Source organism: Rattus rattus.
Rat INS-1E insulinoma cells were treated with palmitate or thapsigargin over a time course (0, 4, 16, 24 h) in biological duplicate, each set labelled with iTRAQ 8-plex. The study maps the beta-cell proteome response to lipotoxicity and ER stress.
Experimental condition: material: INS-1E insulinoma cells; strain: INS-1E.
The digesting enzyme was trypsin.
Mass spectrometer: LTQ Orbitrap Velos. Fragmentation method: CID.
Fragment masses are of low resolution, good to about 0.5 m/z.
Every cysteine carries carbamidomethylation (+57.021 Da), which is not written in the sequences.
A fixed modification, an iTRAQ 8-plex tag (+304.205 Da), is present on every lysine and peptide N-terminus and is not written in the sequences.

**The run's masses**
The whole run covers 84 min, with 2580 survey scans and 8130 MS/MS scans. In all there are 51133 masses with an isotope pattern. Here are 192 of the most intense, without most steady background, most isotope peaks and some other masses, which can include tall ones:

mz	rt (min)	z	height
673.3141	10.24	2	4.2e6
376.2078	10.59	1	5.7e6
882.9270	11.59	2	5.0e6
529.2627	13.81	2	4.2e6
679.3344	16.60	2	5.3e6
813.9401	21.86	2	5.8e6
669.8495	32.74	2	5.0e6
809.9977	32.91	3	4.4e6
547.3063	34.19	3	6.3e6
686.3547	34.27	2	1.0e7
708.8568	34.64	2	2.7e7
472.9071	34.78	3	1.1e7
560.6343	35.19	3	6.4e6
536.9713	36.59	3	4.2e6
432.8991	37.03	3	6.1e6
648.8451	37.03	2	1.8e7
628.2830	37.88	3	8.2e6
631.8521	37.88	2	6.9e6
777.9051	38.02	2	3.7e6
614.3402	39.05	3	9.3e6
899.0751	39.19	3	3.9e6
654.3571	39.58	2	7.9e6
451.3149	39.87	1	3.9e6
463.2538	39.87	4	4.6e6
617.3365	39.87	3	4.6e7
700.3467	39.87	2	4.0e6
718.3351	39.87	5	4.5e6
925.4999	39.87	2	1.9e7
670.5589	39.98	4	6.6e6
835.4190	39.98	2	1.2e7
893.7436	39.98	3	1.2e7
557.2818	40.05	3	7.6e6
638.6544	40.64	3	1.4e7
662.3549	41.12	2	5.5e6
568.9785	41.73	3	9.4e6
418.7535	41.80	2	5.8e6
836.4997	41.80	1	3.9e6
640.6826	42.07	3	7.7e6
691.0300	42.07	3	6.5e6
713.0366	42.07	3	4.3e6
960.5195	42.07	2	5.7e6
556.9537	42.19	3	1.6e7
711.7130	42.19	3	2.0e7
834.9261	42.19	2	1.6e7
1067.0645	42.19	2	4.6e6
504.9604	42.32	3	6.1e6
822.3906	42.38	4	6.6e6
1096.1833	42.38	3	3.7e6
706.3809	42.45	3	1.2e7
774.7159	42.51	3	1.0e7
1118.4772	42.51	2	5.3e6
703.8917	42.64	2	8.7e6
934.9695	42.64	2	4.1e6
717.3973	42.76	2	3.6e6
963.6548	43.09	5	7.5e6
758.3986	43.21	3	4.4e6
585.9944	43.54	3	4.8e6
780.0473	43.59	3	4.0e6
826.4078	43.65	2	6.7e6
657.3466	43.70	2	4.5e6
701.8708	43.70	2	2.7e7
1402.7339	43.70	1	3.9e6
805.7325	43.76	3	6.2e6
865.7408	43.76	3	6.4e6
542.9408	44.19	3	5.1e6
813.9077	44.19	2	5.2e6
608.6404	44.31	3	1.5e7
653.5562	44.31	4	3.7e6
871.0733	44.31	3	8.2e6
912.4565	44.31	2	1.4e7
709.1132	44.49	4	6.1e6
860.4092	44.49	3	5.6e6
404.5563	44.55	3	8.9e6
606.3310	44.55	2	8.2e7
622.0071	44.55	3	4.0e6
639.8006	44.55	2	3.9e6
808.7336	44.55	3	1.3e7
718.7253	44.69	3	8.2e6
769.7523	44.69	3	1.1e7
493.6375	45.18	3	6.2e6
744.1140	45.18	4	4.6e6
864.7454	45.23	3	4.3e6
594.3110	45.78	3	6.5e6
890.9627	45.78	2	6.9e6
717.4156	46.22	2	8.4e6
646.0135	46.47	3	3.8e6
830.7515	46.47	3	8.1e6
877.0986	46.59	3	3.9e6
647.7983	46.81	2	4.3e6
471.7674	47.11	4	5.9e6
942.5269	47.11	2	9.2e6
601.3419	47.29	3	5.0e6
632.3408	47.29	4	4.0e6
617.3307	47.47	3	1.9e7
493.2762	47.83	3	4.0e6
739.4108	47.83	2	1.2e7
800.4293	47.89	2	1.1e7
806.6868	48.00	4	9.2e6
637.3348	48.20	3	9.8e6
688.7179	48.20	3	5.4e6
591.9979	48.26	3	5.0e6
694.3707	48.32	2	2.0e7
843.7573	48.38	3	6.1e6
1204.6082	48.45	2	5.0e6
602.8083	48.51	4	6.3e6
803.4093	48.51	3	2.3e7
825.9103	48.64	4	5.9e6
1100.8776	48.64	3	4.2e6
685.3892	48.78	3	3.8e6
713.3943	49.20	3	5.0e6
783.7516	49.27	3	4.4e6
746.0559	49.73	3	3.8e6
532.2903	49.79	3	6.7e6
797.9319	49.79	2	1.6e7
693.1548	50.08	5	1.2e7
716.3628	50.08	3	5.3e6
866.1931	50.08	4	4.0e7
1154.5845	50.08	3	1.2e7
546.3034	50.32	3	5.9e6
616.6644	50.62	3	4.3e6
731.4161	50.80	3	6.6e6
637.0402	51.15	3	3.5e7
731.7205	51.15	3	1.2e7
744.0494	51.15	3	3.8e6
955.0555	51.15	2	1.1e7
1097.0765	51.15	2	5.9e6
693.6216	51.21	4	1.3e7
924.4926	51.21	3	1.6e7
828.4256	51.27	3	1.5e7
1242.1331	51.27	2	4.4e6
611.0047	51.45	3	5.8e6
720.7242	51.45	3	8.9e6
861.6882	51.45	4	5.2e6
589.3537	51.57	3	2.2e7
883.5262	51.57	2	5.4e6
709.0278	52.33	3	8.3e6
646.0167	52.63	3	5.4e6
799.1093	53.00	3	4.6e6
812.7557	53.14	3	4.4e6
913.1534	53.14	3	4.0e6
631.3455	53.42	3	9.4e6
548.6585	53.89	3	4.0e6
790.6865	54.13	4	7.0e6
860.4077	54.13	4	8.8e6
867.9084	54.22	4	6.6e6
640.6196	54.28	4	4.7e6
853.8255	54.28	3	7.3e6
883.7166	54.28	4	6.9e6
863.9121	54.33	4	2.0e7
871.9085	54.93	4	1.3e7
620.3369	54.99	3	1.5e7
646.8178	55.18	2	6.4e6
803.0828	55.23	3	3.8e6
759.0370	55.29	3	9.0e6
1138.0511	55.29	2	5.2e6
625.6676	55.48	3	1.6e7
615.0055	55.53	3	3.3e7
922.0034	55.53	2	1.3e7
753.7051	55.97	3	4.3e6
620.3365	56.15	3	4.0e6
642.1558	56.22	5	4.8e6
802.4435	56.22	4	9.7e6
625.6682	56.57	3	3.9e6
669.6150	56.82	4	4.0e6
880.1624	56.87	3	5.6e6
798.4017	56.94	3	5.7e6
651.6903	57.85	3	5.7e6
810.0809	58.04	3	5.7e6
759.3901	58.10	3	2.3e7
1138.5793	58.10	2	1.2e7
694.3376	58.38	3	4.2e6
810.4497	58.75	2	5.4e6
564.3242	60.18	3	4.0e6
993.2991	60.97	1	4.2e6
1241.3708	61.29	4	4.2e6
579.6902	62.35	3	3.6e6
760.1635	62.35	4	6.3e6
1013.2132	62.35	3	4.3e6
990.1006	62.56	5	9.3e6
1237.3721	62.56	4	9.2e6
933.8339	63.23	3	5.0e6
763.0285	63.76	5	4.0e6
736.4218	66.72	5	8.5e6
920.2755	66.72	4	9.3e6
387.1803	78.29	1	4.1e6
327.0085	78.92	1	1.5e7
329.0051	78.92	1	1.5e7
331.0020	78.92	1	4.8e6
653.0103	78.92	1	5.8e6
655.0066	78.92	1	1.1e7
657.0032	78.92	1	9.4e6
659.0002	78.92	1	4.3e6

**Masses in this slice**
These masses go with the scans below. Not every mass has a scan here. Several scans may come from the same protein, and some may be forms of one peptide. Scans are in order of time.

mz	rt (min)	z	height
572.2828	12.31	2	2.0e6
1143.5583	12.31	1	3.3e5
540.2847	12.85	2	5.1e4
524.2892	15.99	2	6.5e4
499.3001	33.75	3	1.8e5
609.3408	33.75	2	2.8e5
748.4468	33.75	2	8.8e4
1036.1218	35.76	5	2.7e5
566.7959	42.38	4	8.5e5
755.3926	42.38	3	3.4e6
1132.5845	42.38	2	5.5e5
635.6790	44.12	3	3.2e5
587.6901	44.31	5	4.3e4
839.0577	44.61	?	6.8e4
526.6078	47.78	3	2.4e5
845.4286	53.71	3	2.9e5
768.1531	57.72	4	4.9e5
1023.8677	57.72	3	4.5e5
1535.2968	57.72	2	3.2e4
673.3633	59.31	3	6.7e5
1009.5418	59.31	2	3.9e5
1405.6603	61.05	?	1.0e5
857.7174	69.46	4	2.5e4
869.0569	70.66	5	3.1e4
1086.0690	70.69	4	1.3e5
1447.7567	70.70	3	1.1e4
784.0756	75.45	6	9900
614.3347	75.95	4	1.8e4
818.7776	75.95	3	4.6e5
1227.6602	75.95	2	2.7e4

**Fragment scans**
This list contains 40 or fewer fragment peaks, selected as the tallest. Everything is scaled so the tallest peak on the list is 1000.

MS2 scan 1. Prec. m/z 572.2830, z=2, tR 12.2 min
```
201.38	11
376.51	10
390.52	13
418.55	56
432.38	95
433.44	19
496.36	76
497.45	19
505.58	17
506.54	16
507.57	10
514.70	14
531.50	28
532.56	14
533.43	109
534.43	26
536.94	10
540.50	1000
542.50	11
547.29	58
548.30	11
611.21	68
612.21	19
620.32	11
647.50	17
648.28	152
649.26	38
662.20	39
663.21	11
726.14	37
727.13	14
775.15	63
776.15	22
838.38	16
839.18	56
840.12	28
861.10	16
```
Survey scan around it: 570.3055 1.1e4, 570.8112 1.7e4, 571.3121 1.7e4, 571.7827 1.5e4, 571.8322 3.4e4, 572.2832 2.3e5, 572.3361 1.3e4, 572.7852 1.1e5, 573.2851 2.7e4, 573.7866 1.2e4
Peak labels: 418.55 (b1), 496.36 (y4), 497.45 (y4+i), 533.43 (b2), 534.43 (b2+i), 611.21 (y5), 612.21 (y5+i), 648.28 (b3), 649.26 (b3+i), 726.14 (y6), 727.13 (y6+i)
Assignment: IDDM(ox)SSR, probability 95%
Source protein: Heat shock factor-binding protein 1 (Hsbp1, Q8K3X8, Rattus norvegicus)

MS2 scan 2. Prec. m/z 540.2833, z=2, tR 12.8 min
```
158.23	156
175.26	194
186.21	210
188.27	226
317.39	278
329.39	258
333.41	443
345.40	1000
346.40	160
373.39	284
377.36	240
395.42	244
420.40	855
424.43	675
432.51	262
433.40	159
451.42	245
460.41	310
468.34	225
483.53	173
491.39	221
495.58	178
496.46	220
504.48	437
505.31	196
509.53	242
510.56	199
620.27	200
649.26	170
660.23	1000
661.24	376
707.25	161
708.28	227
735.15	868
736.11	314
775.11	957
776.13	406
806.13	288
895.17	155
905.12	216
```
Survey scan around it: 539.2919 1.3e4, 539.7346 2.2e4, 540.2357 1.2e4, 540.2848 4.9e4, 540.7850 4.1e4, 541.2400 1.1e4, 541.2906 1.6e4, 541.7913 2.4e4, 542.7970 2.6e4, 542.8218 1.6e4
Peak labels: 158.23 (y1-NH3), 175.26 (y1), 345.40 (y3), 420.40 (b1), 460.41 (y4), 491.39 (b2), 620.27 (b3), 660.23 (y6), 661.24 (y6+i)
Assignment: DAEDAVR, probability 85%
Source protein: a variant or close relative of Serine/arginine-rich splicing factor 3 (Srsf3, Q0ZFS8, Rattus norvegicus)

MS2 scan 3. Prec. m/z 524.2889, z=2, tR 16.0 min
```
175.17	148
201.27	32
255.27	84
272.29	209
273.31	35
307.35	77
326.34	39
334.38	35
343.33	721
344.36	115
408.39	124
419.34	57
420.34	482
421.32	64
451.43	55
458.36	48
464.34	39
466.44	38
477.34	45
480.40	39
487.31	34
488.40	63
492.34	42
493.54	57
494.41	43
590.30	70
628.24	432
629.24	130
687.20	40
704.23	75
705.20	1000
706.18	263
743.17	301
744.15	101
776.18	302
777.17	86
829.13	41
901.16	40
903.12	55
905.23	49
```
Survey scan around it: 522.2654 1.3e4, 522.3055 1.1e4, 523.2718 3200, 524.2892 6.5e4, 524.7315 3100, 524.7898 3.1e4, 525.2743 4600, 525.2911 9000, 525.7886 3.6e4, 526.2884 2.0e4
Peak labels: 175.17 (y1), 255.27 (y2-NH3), 272.29 (y2), 343.33 (y3), 420.34 (b1), 421.32 (b1+i), 458.36 (y4), 477.34 (b2), 590.30 (b3), 628.24 (y6), 629.24 (y6+i), 705.20 (b4), 706.18 (b4+i), 776.18 (b5), 777.17 (b5+i)
Assignment: DGLDAPR, probability 99%
Source protein: RBPJ-interacting and tubulin-associated protein 1 (Rita1, Q2KJ10, Rattus norvegicus)

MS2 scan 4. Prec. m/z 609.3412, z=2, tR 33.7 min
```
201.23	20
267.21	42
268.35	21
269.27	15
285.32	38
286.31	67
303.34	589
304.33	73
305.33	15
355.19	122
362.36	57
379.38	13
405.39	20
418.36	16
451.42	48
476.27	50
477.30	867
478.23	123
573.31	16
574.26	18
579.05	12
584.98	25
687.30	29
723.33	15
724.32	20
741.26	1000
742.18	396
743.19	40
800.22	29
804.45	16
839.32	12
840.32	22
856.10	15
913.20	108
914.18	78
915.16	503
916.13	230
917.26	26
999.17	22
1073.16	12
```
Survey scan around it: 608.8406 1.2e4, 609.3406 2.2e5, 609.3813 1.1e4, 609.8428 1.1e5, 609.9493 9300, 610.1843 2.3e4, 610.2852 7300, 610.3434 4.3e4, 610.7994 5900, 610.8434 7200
Peak labels: 303.34 (y2), 477.30 (b2), 478.23 (b2+i), 687.30 (b4), 741.26 (y6), 742.18 (y6+i), 800.22 (b5), 915.16 (b6), 916.13 (b6+i)
Assignment: GDPLLDQR, probability 99%
Source protein: U5 small nuclear ribonucleoprotein 200 kDa helicase (Snrnp200, F1LNJ2, Rattus norvegicus)

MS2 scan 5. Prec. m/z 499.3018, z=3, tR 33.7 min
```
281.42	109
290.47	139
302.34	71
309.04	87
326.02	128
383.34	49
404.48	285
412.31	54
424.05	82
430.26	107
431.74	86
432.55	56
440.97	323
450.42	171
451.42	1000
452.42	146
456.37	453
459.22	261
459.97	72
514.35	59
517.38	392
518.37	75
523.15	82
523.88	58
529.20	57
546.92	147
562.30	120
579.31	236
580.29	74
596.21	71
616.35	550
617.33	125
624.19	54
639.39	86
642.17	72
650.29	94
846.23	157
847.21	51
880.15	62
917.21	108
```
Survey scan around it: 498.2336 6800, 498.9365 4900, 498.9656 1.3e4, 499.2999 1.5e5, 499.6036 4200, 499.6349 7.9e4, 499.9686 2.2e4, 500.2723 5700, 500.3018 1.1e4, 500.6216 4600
Peak labels: 290.47 (y2^2), 383.34 (y4^2), 424.05 (b5^2), 431.74 (y5-H2O^2), 440.97 (y5^2), 450.42 (b6-H2O^2), 451.42 (y1), 452.42 (y1+i), 459.22 (b6^2), 514.35 (b7-H2O^2), 517.38 (b2), 518.37 (b2+i), 523.15 (b7^2), 546.92 (y7^2), 562.30 (y2-NH3), 579.31 (y2), 580.29 (y2+i), 616.35 (b3), 617.33 (b3+i), 650.29 (y3), 846.23 (b5), 847.21 (b5+i)
Assignment: VLVN(deam)DAQK, probability 95%
Source protein: Transcription intermediary factor 1-beta (Trim28, O08629, Rattus norvegicus)

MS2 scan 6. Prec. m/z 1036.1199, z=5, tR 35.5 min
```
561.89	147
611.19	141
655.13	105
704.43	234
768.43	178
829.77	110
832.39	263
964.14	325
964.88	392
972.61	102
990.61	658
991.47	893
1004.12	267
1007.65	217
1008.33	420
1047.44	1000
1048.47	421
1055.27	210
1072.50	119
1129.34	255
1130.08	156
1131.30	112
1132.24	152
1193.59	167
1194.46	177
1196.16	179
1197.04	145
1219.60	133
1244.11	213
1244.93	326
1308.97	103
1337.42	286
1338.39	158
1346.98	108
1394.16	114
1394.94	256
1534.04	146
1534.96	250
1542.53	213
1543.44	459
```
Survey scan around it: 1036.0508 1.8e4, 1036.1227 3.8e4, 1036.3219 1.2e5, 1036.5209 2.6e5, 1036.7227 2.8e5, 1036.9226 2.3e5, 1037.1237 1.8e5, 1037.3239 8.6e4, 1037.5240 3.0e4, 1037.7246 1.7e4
Peak labels: -
Assignment: unidentified

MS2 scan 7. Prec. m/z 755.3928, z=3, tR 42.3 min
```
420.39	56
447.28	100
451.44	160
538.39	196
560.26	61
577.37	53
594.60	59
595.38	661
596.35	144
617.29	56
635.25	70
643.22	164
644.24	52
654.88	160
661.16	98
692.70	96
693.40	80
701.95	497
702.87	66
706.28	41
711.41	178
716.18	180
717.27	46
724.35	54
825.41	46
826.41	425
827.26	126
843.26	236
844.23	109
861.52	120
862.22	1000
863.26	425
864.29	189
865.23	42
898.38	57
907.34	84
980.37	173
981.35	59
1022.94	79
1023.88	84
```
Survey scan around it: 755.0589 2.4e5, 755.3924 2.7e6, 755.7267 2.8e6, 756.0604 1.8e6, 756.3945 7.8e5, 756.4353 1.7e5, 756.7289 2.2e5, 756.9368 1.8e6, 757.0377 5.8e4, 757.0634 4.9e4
Peak labels: 420.39 (b1), 451.44 (y1), 538.39 (y2), 577.37 (y3-H2O), 595.38 (y3), 596.35 (y3+i), 617.29 (b4-H2O), 635.25 (b4), 654.88 (b10^2), 701.95 (y10^2), 711.41 (b11^2), 724.35 (y4-H2O), 825.41 (y5-H2O), 826.41 (b13-H2O^2 or y5-NH3), 843.26 (y5), 844.23 (y5+i), 862.22 (b6), 863.26 (b6+i), 907.34 (b15^2)
Assignment: DAGSVQPSM(ox)DLTFGSK, probability 90%
Source protein: Progranulin (Grn, P23785, Rattus norvegicus)

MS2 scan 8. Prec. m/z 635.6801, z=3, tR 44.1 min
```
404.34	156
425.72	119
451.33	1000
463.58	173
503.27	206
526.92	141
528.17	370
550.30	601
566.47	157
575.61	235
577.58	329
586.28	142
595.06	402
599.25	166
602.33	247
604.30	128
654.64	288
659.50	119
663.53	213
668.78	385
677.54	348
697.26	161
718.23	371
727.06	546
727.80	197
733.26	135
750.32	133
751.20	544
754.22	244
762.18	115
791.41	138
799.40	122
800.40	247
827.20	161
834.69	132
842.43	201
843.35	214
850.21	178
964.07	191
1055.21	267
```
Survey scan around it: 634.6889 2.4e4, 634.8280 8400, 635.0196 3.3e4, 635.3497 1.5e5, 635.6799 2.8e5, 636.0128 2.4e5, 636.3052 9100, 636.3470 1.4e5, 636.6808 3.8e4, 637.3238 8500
Peak labels: 425.72 (y5^2), 451.33 (y1), 463.58 (b5^2), 528.17 (b6^2), 577.58 (b7^2), 604.30 (y8^2), 654.64 (b9-H2O^2), 663.53 (b9^2), 677.54 (y9^2), 727.06 (y10^2), 733.26 (y4-H2O), 751.20 (y4), 827.20 (b4), 850.21 (y5), 1055.21 (b6)
Assignment: FVM(ox)EVEVDGQK, probability 99%
Source protein: Spermatid perinuclear RNA-binding protein (Strbp, Q9JKU6, Rattus norvegicus) (or a close relative)

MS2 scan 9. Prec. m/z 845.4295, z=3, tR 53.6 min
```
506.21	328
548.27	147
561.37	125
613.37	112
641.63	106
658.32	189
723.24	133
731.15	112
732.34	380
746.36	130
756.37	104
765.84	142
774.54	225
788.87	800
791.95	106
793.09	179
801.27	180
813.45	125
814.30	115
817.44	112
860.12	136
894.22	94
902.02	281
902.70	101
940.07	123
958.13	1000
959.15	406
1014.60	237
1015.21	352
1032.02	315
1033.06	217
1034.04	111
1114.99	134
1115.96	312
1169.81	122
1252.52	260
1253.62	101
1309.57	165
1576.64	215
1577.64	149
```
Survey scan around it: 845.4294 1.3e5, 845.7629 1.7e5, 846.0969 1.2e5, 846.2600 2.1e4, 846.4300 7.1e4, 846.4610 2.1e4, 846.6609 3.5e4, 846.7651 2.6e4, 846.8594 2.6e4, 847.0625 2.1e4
Peak labels: 506.21 (y4), 613.37 (y11^2), 641.63 (y12^2), 723.24 (b11-H2O^2), 732.34 (y6), 788.87 (b12^2), 902.02 (b14^2), 958.13 (b15^2), 1015.21 (b16^2), 1252.52 (b8), 1253.62 (b8+i), 1309.57 (b9), 1576.64 (b12), 1577.64 (b12+i)
Assignment: EEETPAYQGPGIPELLSPM(ox)R, probability 90%
Source protein: Protein OS-9 (Os9, Q5RKH6, Rattus norvegicus)

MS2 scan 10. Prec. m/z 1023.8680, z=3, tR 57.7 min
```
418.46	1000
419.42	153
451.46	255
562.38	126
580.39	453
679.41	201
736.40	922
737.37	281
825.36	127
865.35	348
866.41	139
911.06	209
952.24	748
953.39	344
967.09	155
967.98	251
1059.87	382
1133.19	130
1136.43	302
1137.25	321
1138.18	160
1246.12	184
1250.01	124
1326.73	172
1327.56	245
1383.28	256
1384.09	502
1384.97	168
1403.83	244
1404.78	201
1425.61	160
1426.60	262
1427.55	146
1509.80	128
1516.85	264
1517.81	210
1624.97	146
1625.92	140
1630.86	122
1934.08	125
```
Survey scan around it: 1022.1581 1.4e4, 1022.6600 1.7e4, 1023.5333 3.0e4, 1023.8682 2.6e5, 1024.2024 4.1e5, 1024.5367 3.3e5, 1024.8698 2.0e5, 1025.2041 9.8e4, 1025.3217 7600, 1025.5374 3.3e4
Peak labels: 418.46 (b1), 419.42 (b1+i), 451.46 (y1), 562.38 (y2-H2O), 580.39 (y2), 679.41 (y3), 736.40 (y4), 737.37 (y4+i), 825.36 (b4), 865.35 (y5), 866.41 (y5+i), 911.06 (b13^2), 952.24 (y6), 953.39 (y6+i), 967.98 (b14^2), 1059.87 (b16^2), 1136.43 (y8), 1246.12 (b20^2), 1326.73 (y21^2), 1509.80 (b10), 1624.97 (b11), 1625.92 (b11+i), 1934.08 (b14)
Assignment: IPFYGSYTEM(ox)DPVIIASEGVEK, probability 99%
Source protein: Signal recognition particle subunit SRP54 (Srp54, Q6AYB5, Rattus norvegicus)

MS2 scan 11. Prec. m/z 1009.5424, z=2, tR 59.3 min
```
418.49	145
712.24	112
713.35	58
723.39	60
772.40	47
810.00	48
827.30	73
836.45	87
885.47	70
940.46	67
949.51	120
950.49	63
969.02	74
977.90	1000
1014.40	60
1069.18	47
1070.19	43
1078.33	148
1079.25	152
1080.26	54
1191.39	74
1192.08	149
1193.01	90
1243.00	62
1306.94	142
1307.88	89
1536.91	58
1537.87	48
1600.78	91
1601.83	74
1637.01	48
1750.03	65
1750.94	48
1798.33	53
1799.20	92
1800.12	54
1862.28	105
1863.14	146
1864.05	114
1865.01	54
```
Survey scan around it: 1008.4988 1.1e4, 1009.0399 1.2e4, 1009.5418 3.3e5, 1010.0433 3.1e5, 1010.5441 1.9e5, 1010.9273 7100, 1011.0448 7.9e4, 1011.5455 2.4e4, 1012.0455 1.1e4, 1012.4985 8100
Peak labels: 418.49 (b1), 712.24 (y6), 713.35 (y6+i), 723.39 (b4), 827.30 (y7), 836.45 (b5), 940.46 (y8), 949.51 (b6), 950.49 (b6+i), 1078.33 (b7), 1306.94 (b9), 1307.88 (b9+i), 1600.78 (y14), 1601.83 (y14+i), 1637.01 (b12), 1750.03 (b13), 1750.94 (b13+i), 1863.14 (b14), 1864.05 (b14+i)
Assignment: ITGM(ox)LLEIDNSELLH, probability 99%
Source protein: Polyadenylate-binding protein 1 (Pabpc1, Q9EPH8, Rattus norvegicus)

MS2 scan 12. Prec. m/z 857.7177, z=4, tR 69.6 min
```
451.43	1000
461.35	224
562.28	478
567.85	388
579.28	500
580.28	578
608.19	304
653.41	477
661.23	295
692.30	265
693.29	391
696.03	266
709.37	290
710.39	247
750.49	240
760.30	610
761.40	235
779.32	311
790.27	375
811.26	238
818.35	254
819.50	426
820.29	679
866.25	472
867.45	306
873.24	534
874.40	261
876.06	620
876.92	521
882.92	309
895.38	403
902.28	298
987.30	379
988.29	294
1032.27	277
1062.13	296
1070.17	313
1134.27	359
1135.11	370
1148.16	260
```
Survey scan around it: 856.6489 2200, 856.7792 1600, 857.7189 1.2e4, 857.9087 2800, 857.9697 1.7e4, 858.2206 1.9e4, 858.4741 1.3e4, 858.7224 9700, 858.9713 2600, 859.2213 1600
Peak labels: 579.28 (y2), 653.41 (y9^2), 661.23 (b3), 692.30 (y3), 760.30 (b4), 761.40 (b4+i), 779.32 (y4), 866.25 (y5), 867.45 (y5+i), 873.24 (b5), 874.40 (b5+i), 895.38 (y13^2), 987.30 (b6), 988.29 (b6+i), 1062.13 (b15^2)
Assignment: NLEVLNFFN(deam)NQIEELPTQISSLQK, probability 25%; alternatively NLEVLNFFNN(deam)QIEELPTQISSLQK, probability 25%; alternatively NLEVLNFFNNQIEELPTQ(deam)ISSLQK, probability 10%; alternatively NLEVLNFFNNQ(deam)IEELPTQISSLQK, probability 5%
Same sequence; the site is what is uncertain.
Source protein: Ras suppressor protein 1 (Rsu1, A0A8I5ZQM5, Rattus norvegicus), if the peptide is right

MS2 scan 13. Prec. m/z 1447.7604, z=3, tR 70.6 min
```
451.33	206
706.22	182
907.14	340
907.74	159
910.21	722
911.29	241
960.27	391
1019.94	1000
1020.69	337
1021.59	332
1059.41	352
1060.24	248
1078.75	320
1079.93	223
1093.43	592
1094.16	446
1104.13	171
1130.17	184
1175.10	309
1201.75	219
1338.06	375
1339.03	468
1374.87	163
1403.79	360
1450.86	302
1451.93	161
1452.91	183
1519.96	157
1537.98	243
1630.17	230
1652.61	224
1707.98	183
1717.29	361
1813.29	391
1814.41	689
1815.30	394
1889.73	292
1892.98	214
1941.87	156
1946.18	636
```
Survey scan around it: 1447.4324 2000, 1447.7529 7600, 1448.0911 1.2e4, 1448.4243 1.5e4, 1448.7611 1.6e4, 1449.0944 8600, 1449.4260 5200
Peak labels: 451.33 (y1), 907.74 (y13^2), 1078.75 (b18^2), 1175.10 (b8), 1338.06 (b9), 1339.03 (y9), 1450.86 (b10), 1451.93 (b10+i), 1519.96 (b11-H2O), 1537.98 (b11), 1630.17 (y11), 1717.29 (y12), 1814.41 (y13), 1815.30 (y13+i), 1889.73 (b32^2), 1946.18 (b33^2)
Assignment: LVTNEVVDYISGGGFSNVFPQPSYQEEAVAQFLK, probability 90%
Source protein: Tripeptidyl-peptidase 1 (Tpp1, Q9EQV6, Rattus norvegicus)

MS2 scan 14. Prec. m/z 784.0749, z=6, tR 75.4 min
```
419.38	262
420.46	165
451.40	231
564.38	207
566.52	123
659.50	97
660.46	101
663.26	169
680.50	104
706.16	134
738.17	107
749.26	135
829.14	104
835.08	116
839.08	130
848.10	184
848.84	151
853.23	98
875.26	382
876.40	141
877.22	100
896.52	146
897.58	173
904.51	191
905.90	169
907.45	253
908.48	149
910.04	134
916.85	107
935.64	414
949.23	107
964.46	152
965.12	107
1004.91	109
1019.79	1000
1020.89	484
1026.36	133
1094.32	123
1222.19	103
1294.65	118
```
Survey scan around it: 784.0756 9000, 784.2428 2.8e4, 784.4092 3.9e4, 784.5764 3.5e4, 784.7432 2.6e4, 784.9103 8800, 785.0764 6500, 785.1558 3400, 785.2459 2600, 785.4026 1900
Peak labels: 419.38 (b1), 451.40 (y1), 564.38 (y2), 663.26 (b3), 875.26 (b5), 876.40 (b5+i), 907.45 (y13^2), 1019.79 (y15^2)
Assignment: NPFLVTNEVVDYISGGGFSNVFPQPSYQEEAVAQFLK, probability 60%
Source protein: Tripeptidyl-peptidase 1 (Tpp1, Q9EQV6, Rattus norvegicus), if the peptide is right

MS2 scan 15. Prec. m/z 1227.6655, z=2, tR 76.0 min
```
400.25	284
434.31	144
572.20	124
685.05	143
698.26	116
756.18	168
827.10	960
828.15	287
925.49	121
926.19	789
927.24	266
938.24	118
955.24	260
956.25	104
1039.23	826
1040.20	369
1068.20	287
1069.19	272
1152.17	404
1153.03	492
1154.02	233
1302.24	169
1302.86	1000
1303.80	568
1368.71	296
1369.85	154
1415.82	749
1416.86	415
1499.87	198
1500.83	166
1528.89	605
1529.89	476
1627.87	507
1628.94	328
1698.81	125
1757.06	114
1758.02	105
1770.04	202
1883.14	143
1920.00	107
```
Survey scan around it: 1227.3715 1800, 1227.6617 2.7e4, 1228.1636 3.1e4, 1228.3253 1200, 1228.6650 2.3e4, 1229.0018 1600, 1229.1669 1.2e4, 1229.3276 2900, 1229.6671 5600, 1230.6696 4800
Peak labels: 400.25 (y3), 434.31 (b1), 572.20 (y5), 685.05 (y6), 698.26 (b3), 756.18 (y7), 827.10 (y8 or b4), 926.19 (b5), 927.24 (b5+i), 955.24 (y9), 956.25 (y9+i), 1039.23 (b6), 1040.20 (b6+i), 1302.86 (y12), 1303.80 (y12+i), 1368.71 (b9-H2O), 1369.85 (b9-H2O+i), 1415.82 (y13), 1416.86 (y13+i), 1499.87 (b10), 1500.83 (b10+i), 1528.89 (y14), 1529.89 (y14+i), 1627.87 (y15), 1628.94 (y15+i), 1698.81 (b12), 1757.06 (y16), 1758.02 (y16+i), 1770.04 (b13), 1883.14 (b14), 1920.00 (y17)
Assignment: ETYEVLLSFIQAALGDQPR, probability 99%
Source protein: U5 small nuclear ribonucleoprotein 200 kDa helicase (Snrnp200, F1LNJ2, Rattus norvegicus)

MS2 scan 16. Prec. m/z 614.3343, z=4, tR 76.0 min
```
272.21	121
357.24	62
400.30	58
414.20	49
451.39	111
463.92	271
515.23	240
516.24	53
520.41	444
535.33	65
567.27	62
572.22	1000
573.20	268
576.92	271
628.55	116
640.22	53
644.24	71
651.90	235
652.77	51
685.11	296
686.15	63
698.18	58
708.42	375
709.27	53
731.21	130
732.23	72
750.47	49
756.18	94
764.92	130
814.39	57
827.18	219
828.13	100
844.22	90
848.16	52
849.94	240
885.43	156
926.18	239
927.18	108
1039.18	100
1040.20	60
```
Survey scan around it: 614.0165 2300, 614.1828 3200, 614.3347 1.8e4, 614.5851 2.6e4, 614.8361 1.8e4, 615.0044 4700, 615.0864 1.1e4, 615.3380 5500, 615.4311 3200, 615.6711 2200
The same neutral mass as scan 15, at another charge and at about the same time. Shared peaks include that scan's b3, b5, b6, y5, y6 and y7.
Peak labels: 272.21 (y2), 515.23 (y4), 516.24 (y4+i), 520.41 (b6^2), 572.22 (y5), 573.20 (y5+i), 651.90 (y12^2), 685.11 (y6), 686.15 (y6+i), 698.18 (b3), 708.42 (y13^2), 750.47 (b10^2), 756.18 (y7), 764.92 (y14^2), 827.18 (y8 or b4), 849.94 (b12^2), 885.43 (b13^2), 926.18 (b5), 927.18 (b5+i), 1039.18 (b6), 1040.20 (b6+i)
Assignment: ETYEVLLSFIQAALGDQPR, probability 99%
Source protein: U5 small nuclear ribonucleoprotein 200 kDa helicase (Snrnp200, F1LNJ2, Rattus norvegicus)

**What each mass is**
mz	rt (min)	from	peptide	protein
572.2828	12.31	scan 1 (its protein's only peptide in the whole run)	IDDM(ox)SSR	Hsbp1 (rests on one peptide)
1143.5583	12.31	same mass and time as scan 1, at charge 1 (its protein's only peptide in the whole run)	IDDM(ox)SSR	Hsbp1 (rests on one peptide)
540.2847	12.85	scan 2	DAEDAVR	a variant or close relative of Srsf3
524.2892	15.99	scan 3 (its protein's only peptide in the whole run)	DGLDAPR	Rita1 (rests on one peptide)
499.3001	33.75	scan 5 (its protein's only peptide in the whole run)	VLVN(deam)DAQK	Trim28 (rests on one peptide)
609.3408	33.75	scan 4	GDPLLDQR	Snrnp200
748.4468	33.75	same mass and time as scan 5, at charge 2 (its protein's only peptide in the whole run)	VLVN(deam)DAQK	Trim28 (rests on one peptide)
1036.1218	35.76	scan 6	unlabelled	-
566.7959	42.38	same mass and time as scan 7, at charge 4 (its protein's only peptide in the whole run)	DAGSVQPSM(ox)DLTFGSK	Grn (rests on one peptide)
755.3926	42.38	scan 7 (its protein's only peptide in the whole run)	DAGSVQPSM(ox)DLTFGSK	Grn (rests on one peptide)
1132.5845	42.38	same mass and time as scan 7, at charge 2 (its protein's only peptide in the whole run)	DAGSVQPSM(ox)DLTFGSK	Grn (rests on one peptide)
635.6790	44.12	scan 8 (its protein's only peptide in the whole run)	FVM(ox)EVEVDGQK	Strbp (or a close relative) (rests on one peptide)
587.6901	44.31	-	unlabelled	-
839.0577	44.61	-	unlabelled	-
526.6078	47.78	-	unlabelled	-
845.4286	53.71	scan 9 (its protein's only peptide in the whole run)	EEETPAYQGPGIPELLSPM(ox)R	Os9 (rests on one peptide)
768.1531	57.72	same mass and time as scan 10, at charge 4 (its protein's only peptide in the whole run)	IPFYGSYTEM(ox)DPVIIASEGVEK	Srp54 (rests on one peptide)
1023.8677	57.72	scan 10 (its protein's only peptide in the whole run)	IPFYGSYTEM(ox)DPVIIASEGVEK	Srp54 (rests on one peptide)
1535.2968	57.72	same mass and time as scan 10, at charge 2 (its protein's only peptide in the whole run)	IPFYGSYTEM(ox)DPVIIASEGVEK	Srp54 (rests on one peptide)
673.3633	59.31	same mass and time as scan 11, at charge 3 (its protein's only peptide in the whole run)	ITGM(ox)LLEIDNSELLH	Pabpc1 (rests on one peptide)
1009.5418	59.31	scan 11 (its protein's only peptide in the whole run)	ITGM(ox)LLEIDNSELLH	Pabpc1 (rests on one peptide)
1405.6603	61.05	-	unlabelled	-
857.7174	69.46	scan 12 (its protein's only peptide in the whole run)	NLEVLNFFN(deam)NQIEELPTQISSLQK (only a guess)	Rsu1, if the peptide is right (rests on one peptide)
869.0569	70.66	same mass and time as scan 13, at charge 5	LVTNEVVDYISGGGFSNVFPQPSYQEEAVAQFLK	Tpp1
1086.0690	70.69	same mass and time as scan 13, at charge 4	LVTNEVVDYISGGGFSNVFPQPSYQEEAVAQFLK	Tpp1
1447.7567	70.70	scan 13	LVTNEVVDYISGGGFSNVFPQPSYQEEAVAQFLK	Tpp1
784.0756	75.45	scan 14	NPFLVTNEVVDYISGGGFSNVFPQPSYQEEAVAQFLK (uncertain)	Tpp1, if the peptide is right
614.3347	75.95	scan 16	ETYEVLLSFIQAALGDQPR	Snrnp200
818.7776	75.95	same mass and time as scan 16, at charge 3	ETYEVLLSFIQAALGDQPR	Snrnp200
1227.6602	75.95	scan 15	ETYEVLLSFIQAALGDQPR	Snrnp200

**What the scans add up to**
- Scans 4, 15 and 16: 2 peptides of U5 small nuclear ribonucleoprotein 200 kDa helicase (Snrnp200, F1LNJ2, Rattus norvegicus). These scans cover residues 111-129 and 945-952 of its 2139 residues.